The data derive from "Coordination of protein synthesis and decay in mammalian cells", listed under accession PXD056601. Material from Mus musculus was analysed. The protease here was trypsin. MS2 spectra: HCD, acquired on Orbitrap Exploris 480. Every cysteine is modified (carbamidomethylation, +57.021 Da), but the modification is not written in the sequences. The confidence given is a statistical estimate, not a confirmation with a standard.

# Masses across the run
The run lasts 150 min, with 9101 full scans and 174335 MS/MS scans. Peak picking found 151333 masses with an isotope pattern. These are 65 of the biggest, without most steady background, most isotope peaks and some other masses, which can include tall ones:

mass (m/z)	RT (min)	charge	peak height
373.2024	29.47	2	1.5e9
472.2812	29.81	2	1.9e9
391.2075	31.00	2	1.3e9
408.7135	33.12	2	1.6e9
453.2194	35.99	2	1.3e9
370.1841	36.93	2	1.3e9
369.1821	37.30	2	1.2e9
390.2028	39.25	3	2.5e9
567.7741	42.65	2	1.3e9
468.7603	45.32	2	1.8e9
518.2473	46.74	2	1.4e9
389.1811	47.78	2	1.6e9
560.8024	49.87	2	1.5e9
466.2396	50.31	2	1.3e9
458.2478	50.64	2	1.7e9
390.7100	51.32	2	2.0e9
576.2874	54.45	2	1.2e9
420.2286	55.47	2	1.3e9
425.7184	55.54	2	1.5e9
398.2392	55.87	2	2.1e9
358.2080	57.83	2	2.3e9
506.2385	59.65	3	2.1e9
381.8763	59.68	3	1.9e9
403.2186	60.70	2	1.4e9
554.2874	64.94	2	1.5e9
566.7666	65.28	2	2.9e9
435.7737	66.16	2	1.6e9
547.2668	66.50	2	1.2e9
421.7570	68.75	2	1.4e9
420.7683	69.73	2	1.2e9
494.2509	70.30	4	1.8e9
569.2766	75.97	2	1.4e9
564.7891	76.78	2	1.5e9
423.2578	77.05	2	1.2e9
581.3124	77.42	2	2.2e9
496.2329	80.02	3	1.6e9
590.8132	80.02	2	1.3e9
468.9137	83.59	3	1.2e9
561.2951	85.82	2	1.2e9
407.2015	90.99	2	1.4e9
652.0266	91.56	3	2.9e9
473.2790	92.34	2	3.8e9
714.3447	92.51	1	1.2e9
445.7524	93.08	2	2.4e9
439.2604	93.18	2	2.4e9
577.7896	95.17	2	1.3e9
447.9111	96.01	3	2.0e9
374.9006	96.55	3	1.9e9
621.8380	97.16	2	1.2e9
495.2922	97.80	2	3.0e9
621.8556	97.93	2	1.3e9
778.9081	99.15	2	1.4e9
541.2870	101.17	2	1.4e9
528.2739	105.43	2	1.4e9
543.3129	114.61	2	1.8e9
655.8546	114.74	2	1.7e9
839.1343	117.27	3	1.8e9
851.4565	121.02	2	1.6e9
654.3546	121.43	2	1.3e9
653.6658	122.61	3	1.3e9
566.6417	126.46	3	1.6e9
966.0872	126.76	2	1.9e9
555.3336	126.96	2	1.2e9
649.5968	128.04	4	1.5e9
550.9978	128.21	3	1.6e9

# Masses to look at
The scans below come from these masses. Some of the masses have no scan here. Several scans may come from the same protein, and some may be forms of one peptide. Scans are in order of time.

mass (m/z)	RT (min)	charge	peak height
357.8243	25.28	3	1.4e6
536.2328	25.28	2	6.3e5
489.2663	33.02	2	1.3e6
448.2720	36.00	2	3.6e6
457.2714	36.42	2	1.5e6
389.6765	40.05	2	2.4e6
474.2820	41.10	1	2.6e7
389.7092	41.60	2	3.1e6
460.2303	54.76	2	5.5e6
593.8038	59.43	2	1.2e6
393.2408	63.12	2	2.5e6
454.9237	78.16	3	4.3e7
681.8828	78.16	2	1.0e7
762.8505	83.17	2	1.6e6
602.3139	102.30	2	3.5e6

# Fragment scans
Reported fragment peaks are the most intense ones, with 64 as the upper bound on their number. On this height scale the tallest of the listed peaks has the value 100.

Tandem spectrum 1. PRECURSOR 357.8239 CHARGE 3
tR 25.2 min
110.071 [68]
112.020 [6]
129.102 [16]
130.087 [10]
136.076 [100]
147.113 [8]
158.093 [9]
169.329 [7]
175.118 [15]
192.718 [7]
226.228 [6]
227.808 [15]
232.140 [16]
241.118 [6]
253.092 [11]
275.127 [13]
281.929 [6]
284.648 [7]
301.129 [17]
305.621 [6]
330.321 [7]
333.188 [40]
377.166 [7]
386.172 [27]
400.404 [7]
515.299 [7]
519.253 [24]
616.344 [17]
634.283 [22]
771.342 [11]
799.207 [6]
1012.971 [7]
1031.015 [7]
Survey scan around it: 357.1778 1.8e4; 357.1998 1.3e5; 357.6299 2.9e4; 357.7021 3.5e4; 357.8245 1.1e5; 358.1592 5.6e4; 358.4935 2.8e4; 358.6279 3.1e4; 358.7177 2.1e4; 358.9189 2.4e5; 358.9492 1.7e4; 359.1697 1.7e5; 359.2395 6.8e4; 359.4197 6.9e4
Peak identities: [(175.118, "y1+ +R"), (232.140, "y2+ +G"), (333.188, "y3+ +T"), (519.253, "y5+ +GE"), (634.283, "y6+ +D"), (771.342, "y7+ +H"), (386.172, "y7++"), (301.129, "b2+ +YH"), (305.621, "b5++ +HDG"), (158.093, "y1-NH3+"), (377.166, "y7-H2O++"), (253.092, "HD internal"), (275.127, "HH internal"), (110.071, "imm(H)"), (136.076, "imm(Y)")]
Plausible peptides:
- YHHDGETGR (0.99)

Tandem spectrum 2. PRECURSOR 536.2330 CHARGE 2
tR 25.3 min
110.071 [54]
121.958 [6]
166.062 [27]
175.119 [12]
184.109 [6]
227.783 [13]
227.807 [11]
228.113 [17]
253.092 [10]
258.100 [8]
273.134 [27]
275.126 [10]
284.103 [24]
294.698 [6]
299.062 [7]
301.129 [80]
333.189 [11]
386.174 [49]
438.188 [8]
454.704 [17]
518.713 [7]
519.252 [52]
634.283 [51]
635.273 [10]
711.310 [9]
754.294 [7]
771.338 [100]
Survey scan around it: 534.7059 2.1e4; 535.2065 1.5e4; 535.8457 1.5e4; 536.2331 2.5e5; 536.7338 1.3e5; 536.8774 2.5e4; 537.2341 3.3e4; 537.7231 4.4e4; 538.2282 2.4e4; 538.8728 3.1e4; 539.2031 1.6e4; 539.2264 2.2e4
Same neutral mass as scan 1, at another charge and at about the same time. Shared peaks include scan 1's b2+, y1+, y3+, y5+, y6+, y7+ and y7++.
Peak identities: [(175.119, "y1+ +R"), (333.189, "y3+ +TG"), (519.252, "y5+ +GE"), (634.283, "y6+ +D"), (771.338, "y7+ +H"), (386.174, "y7++"), (454.704, "y8++ +H"), (301.129, "b2+ +YH"), (438.188, "b3+ +H"), (273.134, "a2+"), (253.092, "HD internal"), (275.126, "HH internal"), (110.071, "imm(H)")]
Plausible peptides:
- YHHDGETGR (0.99)

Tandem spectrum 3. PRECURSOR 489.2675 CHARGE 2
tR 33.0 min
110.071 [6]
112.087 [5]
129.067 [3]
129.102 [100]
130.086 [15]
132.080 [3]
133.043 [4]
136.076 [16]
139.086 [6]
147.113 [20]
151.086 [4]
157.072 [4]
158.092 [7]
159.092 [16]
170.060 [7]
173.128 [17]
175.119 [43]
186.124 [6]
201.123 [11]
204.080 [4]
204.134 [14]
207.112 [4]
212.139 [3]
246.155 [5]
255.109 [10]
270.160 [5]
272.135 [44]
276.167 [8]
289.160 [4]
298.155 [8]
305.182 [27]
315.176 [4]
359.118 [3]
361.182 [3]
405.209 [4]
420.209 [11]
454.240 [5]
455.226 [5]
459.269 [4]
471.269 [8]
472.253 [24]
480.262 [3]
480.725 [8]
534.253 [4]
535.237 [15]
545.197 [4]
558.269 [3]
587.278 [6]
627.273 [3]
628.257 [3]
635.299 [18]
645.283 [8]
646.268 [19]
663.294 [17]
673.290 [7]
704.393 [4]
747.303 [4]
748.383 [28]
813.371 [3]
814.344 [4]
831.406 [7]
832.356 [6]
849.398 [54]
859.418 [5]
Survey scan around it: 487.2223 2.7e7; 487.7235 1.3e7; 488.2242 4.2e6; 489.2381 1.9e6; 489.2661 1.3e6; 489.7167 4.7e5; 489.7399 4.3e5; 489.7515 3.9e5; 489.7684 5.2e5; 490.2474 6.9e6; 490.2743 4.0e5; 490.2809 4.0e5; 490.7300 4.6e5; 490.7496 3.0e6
Peak identities: [(175.119, "y1+ +R"), (276.167, "y2+ +T"), (405.209, "y3+ +E"), (534.253, "y4+ +E"), (635.299, "y5+ +T"), (748.383, "y6+ +L"), (158.092, "y1-NH3+"), (212.139, "b2-H2O+"), (480.262, "prec-H2O++"), (112.087, "imm(R-NH3)")]
Plausible peptides:
- KTLTEETR (0.99)
Probable second peptide in the scan: KWQDDTGK, charge 2, m/z 489.24; its peaks: y1+ 147.113, y2+ 204.134, y3+ 305.182, y4+ 420.209, y5+ 535.237, b4+ 558.269, y6+ 663.294, b5+ 673.290

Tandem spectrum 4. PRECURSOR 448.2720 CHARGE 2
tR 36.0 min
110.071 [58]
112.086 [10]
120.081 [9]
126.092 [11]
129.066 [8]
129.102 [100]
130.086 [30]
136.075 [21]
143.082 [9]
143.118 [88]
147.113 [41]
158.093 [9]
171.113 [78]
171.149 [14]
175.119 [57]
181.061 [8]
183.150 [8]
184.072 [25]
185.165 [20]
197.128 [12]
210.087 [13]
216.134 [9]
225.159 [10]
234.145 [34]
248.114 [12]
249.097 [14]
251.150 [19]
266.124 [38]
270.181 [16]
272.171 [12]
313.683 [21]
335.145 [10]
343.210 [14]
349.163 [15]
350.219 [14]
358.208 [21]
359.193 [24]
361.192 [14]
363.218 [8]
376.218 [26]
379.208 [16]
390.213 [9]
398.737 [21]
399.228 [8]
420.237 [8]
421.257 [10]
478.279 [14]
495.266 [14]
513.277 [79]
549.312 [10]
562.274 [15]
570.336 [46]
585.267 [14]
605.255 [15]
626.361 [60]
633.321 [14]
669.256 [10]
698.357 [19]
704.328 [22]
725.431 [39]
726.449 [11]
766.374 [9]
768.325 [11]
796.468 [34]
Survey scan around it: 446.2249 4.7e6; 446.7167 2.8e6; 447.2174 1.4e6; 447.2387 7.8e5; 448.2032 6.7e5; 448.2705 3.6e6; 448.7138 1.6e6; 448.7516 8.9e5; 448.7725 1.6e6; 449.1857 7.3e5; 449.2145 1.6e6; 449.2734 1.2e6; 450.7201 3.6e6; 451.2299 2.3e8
Peak identities: [(147.113, "y1+ +K"), (376.218, "y3+ +QT"), (513.277, "y4+ +H"), (626.361, "y5+ +I"), (313.683, "y5++"), (725.431, "y6+ +V"), (363.218, "y6++"), (796.468, "y7+ +A"), (398.737, "y7++"), (171.113, "b2+ +VA"), (270.181, "b3+ +V"), (129.102, "y1-H2O+"), (130.086, "y1-NH3+"), (358.208, "y3-H2O+"), (359.193, "y3-NH3+"), (495.266, "y4-H2O+"), (143.118, "a2+"), (251.150, "IH internal"), (266.124, "HQ internal"), (350.219, "VIH internal"), (379.208, "IHQ internal"), (421.257, "AVIH internal"), (478.279, "VIHQ internal"), (110.071, "imm(H)")]
Plausible peptides:
- VAVIHQTK (0.99)

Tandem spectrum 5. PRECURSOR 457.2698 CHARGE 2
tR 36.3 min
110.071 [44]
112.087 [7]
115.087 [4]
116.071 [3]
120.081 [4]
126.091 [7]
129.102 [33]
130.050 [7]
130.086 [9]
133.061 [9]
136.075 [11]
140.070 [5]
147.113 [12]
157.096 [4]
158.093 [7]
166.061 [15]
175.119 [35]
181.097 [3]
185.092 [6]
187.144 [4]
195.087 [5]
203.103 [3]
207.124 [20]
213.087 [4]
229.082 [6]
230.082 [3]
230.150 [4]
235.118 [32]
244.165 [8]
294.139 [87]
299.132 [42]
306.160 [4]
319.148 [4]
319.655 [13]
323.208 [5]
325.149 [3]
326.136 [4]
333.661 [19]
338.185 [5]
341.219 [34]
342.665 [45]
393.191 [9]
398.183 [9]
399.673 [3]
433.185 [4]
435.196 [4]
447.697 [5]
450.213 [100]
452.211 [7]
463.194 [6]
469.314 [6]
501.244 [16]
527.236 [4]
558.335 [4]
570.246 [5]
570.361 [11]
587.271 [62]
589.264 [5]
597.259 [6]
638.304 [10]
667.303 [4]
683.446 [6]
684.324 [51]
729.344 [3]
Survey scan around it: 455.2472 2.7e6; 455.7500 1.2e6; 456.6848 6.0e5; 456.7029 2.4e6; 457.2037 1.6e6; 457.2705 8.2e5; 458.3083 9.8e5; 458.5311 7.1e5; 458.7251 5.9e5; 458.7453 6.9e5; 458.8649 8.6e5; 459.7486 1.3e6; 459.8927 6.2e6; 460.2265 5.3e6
Peak identities: [(147.113, "y1+ +K"), (244.165, "y2+ +P"), (341.219, "y3+ +P"), (469.314, "y4+ +K"), (570.361, "y5+ +T"), (683.446, "y6+ +I"), (129.102, "y1-H2O+"), (130.086, "y1-NH3+"), (323.208, "y3-H2O+"), (213.087, "b2-H2O+"), (203.103, "a2+")]
Plausible peptides:
- ETITKPPK (0.90)

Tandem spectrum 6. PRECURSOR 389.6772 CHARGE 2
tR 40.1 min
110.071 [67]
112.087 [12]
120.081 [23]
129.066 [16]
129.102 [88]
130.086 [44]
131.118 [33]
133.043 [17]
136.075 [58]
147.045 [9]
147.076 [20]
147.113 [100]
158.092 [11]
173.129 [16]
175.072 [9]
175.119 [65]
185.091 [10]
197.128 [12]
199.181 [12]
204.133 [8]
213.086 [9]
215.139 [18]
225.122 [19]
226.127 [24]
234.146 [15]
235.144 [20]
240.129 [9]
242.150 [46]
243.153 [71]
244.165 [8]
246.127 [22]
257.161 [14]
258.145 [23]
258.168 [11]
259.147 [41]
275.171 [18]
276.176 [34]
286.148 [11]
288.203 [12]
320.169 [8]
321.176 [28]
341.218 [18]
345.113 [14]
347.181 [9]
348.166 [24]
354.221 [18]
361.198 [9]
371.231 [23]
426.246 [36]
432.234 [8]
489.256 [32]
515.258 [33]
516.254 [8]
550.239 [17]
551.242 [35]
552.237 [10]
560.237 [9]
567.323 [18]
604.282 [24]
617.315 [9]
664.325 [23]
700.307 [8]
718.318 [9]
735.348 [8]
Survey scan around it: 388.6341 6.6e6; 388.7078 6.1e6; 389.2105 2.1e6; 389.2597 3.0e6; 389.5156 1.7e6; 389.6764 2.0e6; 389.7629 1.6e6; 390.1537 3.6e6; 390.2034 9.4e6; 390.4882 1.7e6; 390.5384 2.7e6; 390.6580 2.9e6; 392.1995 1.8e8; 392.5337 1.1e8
Peak identities: [(175.119, "y1+ +R"), (361.198, "y2+ +W"), (432.234, "y3+ +A"), (489.256, "y4+ +G"), (604.282, "y5+ +D"), (175.072, "b2+ +SS"), (158.092, "y1-NH3+"), (147.076, "a2+"), (112.087, "imm(R-NH3)")]
Plausible peptides:
- SSDGAWR (0.90)

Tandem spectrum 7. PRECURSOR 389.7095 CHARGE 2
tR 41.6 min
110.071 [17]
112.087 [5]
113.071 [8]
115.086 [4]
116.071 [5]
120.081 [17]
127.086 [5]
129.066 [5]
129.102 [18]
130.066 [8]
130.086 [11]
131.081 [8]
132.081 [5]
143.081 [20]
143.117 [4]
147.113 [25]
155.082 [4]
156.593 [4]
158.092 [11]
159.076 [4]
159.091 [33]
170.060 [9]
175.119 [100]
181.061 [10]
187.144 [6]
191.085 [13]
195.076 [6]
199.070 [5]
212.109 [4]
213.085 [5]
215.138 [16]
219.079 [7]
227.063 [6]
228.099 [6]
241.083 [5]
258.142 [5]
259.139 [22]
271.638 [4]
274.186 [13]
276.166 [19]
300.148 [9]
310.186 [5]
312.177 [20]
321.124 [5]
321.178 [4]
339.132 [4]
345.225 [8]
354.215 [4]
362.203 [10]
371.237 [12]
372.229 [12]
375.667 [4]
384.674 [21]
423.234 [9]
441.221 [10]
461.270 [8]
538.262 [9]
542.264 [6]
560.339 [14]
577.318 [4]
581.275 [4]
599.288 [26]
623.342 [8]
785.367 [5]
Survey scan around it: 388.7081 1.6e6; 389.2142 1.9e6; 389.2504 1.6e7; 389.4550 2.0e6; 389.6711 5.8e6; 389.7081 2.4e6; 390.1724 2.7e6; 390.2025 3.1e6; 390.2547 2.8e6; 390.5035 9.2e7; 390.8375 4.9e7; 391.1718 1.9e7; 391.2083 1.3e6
Peak identities: [(147.113, "y1+ +K"), (362.203, "y4+ +SGA"), (461.270, "y5+ +V"), (560.339, "y6+ +V"), (219.079, "b2+ +SM"), (129.102, "y1-H2O+"), (130.086, "y1-NH3+"), (258.142, "y3-NH3+"), (191.085, "a2+")]
Plausible peptides:
- SMVVSGAK (0.90)

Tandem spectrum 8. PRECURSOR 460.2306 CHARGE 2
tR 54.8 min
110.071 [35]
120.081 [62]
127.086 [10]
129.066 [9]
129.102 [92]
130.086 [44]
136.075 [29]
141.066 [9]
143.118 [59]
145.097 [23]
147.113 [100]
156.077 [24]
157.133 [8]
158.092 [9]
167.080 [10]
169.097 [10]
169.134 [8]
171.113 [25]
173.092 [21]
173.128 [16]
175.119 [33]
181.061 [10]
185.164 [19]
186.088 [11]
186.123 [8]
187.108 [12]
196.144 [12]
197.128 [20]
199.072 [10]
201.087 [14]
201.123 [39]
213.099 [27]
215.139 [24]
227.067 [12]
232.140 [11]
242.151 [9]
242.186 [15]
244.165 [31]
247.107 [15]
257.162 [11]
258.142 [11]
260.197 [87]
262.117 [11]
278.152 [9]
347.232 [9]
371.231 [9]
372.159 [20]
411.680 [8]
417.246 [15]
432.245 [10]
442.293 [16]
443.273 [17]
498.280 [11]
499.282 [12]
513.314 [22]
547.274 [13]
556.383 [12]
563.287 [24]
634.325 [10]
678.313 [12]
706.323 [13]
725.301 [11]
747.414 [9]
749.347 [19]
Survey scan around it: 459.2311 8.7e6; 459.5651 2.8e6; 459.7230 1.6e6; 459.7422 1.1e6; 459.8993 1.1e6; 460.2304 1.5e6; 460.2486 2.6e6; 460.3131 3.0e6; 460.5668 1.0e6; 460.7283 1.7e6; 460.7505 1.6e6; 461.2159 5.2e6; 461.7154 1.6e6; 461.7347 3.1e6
Peak identities: [(147.113, "y1+ +K"), (244.165, "y2+ +P"), (432.245, "y4+ +ST"), (547.274, "y5+ +D"), (678.313, "y6+ +M"), (749.347, "y7+ +A"), (171.113, "b2+ +GL"), (242.151, "b3+ +A"), (129.102, "y1-H2O+"), (130.086, "y1-NH3+"), (143.118, "a2+")]
Plausible peptides:
- GLAMDSTPK (0.99)

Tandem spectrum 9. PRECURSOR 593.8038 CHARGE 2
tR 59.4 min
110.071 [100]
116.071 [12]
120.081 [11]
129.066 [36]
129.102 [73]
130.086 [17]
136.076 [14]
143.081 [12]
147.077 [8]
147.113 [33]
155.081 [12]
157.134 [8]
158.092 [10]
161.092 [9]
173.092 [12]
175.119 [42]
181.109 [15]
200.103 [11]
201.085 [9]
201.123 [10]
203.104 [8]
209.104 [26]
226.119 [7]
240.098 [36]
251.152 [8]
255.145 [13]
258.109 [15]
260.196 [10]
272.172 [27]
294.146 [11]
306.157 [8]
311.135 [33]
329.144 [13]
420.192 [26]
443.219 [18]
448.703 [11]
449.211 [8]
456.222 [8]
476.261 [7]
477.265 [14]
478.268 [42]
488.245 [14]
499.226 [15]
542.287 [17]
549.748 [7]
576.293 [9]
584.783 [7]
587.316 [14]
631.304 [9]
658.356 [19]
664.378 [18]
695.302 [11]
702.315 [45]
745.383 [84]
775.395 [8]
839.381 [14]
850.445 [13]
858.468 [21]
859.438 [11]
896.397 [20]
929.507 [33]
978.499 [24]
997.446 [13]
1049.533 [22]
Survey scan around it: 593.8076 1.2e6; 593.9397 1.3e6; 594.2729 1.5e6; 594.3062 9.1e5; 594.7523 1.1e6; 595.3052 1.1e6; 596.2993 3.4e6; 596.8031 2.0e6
Peak identities: [(175.119, "y1+ +R"), (272.172, "y2+ +P"), (488.245, "y4+ +SE"), (587.316, "y5+ +V"), (658.356, "y6+ +A"), (745.383, "y7+ +S"), (858.468, "y8+ +I"), (929.507, "y9+ +A"), (258.109, "b2+ +EQ"), (329.144, "b3+ +A"), (158.092, "y1-NH3+"), (255.145, "y2-NH3+"), (240.098, "b2-H2O+"), (311.135, "b3-H2O+")]
Plausible peptides:
- EQAISAVSEPR (0.99)

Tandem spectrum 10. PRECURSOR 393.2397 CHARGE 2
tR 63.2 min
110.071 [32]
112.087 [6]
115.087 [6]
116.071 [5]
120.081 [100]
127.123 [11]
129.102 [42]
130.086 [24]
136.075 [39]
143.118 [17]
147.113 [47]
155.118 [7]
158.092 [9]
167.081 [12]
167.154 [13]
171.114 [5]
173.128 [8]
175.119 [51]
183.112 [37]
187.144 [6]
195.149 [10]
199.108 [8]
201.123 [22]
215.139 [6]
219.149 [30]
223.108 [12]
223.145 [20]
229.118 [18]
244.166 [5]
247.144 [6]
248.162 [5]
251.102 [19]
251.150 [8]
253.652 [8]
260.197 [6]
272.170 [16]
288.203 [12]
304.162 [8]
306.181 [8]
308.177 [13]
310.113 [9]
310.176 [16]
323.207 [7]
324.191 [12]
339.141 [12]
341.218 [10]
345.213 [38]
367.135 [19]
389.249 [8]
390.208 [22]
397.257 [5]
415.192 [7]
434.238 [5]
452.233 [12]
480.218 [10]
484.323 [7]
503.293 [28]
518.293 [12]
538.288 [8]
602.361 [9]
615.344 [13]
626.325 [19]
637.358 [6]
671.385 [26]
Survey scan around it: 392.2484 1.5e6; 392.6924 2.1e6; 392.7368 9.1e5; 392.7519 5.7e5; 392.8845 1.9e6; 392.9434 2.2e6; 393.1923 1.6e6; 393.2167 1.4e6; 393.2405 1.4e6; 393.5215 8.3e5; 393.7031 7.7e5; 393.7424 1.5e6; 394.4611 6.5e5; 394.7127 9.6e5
Peak identities: [(147.113, "y1+ +K"), (248.162, "y2+ +T"), (345.213, "y3+ +P"), (229.118, "b2+ +VE"), (129.102, "y1-H2O+"), (130.086, "y1-NH3+"), (324.191, "b3-H2O+"), (201.123, "a2+")]
Plausible peptides:
- VELVPTK (0.40)
- DLIVPTK (0.10)
- none of these (0.50)

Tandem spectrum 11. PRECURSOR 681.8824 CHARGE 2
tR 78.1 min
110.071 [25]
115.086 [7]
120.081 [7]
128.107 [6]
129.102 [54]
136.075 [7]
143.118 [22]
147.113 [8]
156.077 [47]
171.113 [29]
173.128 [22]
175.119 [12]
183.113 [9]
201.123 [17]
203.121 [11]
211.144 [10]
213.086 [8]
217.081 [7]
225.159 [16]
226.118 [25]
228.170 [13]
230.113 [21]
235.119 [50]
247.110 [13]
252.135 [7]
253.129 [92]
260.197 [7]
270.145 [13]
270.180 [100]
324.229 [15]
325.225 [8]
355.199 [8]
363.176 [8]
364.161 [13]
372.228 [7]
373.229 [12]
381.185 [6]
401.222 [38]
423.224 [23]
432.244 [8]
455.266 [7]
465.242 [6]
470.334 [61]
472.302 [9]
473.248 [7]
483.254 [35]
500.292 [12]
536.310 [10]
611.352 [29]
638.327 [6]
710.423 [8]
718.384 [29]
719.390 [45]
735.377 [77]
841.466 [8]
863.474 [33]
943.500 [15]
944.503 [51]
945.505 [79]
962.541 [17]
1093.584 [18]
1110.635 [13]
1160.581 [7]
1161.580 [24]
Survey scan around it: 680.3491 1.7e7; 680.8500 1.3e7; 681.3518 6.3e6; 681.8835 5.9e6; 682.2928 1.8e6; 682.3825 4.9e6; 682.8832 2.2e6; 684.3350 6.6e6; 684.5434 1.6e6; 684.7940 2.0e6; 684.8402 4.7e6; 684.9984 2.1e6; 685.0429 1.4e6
Peak identities: [(156.077, "y1+ +H"), (253.129, "y2+ +P"), (381.185, "y3+ +Q"), (638.327, "y6+ +GSI"), (735.377, "y7+ +P"), (863.474, "y8+ +K"), (432.244, "y8++"), (962.541, "y9+ +V"), (1093.584, "y10+ +M"), (171.113, "b2+ +GL"), (270.180, "b3+ +V"), (401.222, "b4+ +M"), (500.292, "b5+ +V"), (1110.635, "b11+"), (235.119, "y2-H2O+"), (363.176, "y3-H2O+"), (364.161, "y3-NH3+"), (143.118, "a2+"), (373.229, "a4+"), (173.128, "SI-CO internal"), (183.113, "SI-H2O internal"), (201.123, "SI internal"), (226.118, "QP internal"), (228.170, "VK internal"), (325.225, "VKP internal"), (355.199, "PGSI internal"), (483.254, "PGSIQ internal"), (110.071, "imm(H)")]
Plausible peptides:
- GLVMVKPGSIQPH (0.99)

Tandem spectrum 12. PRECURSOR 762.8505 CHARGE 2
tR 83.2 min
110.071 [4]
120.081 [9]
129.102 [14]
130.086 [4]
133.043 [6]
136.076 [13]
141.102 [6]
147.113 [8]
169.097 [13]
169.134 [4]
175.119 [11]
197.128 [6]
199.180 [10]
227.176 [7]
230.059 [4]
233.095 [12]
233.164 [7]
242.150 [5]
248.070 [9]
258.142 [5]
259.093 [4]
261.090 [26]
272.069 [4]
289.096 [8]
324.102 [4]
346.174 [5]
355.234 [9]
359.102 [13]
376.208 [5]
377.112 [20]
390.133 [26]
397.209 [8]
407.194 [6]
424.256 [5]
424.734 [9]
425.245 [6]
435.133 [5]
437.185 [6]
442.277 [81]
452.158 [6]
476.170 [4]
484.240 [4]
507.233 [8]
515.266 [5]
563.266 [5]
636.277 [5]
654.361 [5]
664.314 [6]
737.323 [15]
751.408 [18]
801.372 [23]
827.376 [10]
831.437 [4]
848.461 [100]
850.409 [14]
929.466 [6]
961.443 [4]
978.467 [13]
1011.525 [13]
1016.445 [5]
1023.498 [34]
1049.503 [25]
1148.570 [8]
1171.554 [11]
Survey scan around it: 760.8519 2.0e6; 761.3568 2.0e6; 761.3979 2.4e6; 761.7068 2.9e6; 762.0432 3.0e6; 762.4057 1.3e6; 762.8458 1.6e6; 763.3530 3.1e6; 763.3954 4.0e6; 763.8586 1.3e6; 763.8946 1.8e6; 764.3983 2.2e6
Peak identities: [(175.119, "y1+ +R"), (507.233, "y5+"), (636.277, "y6+ +E"), (737.323, "y7+ +T"), (850.409, "y8+ +L"), (978.467, "y9+ +Q"), (1049.503, "y10+ +A"), (1148.570, "y11+ +V"), (248.070, "b2+ +CS"), (377.112, "b3+ +E"), (961.443, "y9-NH3+"), (230.059, "b2-H2O+"), (359.102, "b3-H2O+"), (133.043, "a1+")]
Plausible peptides:
- CSEVAQLTEGMSGR (0.90)

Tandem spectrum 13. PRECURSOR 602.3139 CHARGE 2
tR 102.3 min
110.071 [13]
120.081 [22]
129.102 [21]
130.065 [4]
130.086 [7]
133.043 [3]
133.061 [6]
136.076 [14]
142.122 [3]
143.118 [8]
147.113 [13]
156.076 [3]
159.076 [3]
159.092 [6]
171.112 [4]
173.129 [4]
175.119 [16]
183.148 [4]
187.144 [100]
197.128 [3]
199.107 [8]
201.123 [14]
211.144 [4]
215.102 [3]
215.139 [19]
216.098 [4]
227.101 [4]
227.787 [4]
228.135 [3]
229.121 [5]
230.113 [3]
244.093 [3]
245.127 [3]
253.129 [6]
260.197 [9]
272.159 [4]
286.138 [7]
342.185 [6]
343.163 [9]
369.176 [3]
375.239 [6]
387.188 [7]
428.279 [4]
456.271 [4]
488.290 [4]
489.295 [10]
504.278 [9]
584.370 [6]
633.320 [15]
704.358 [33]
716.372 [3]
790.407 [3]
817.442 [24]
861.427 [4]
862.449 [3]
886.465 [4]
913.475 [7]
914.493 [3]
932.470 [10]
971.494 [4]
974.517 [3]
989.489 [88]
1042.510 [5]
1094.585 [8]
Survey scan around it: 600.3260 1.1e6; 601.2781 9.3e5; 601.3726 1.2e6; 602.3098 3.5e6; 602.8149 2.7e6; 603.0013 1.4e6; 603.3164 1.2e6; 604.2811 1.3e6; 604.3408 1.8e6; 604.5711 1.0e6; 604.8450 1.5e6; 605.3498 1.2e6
Peak identities: [(175.119, "y1+ +R"), (375.239, "y3+ +LS"), (504.278, "y4+ +E"), (633.320, "y5+ +E"), (704.358, "y6+ +A"), (817.442, "y7+ +L"), (932.470, "y8+ +D"), (989.489, "y9+ +G"), (215.139, "b2+ +TL"), (272.159, "b3+ +G"), (387.188, "b4+ +D"), (245.127, "y2-NH3+"), (197.128, "b2-H2O+"), (369.176, "b4-H2O+"), (187.144, "a2+"), (143.118, "LG-CO internal"), (171.112, "LG internal"), (173.129, "LS-CO internal"), (201.123, "LS internal"), (286.138, "LGD internal")]
Plausible peptides:
- TLGDLAEELSR (0.99)

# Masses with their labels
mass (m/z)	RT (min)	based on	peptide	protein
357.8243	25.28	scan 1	YHHDGETGR	Msto1
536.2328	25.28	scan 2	YHHDGETGR	Msto1
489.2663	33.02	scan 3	KTLTEETR	Atad3a
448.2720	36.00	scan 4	VAVIHQTK	Efl1
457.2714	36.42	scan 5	ETITKPPK	Efl1
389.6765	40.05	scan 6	SSDGAWR	Msto1
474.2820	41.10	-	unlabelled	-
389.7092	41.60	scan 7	SMVVSGAK	Polr2a
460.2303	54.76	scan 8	GLAMDSTPK	Msto1
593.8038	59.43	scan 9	EQAISAVSEPR	Ptpn21
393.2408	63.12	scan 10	VELVPTK (only a guess)	Ptpn21, if the peptide is right
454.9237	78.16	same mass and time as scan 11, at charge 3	GLVMVKPGSIQPH	Tufm
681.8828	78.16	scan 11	GLVMVKPGSIQPH	Tufm
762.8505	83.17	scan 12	CSEVAQLTEGMSGR	Atad3a
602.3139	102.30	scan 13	TLGDLAEELSR	Msto1

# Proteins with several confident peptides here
- Scans 1, 2, 6, 8 and 13: 4 peptides of Protein misato homolog 1 (Msto1, Q2YDW2). These scans cover residues 126-132, 169-177, 475-483 and 505-515 of its 556 residues.
- Scans 3 and 12: 2 peptides of ATPase family AAA domain-containing protein 3A (Atad3a, Q925I1). These scans cover residues 116-123 and 514-527 of its 591 residues.
- Scans 4 and 5: 2 peptides of Elongation factor-like GTPase 1 (Efl1, Q8C0D5). These scans cover residues 694-701 and 715-722 of its 1127 residues.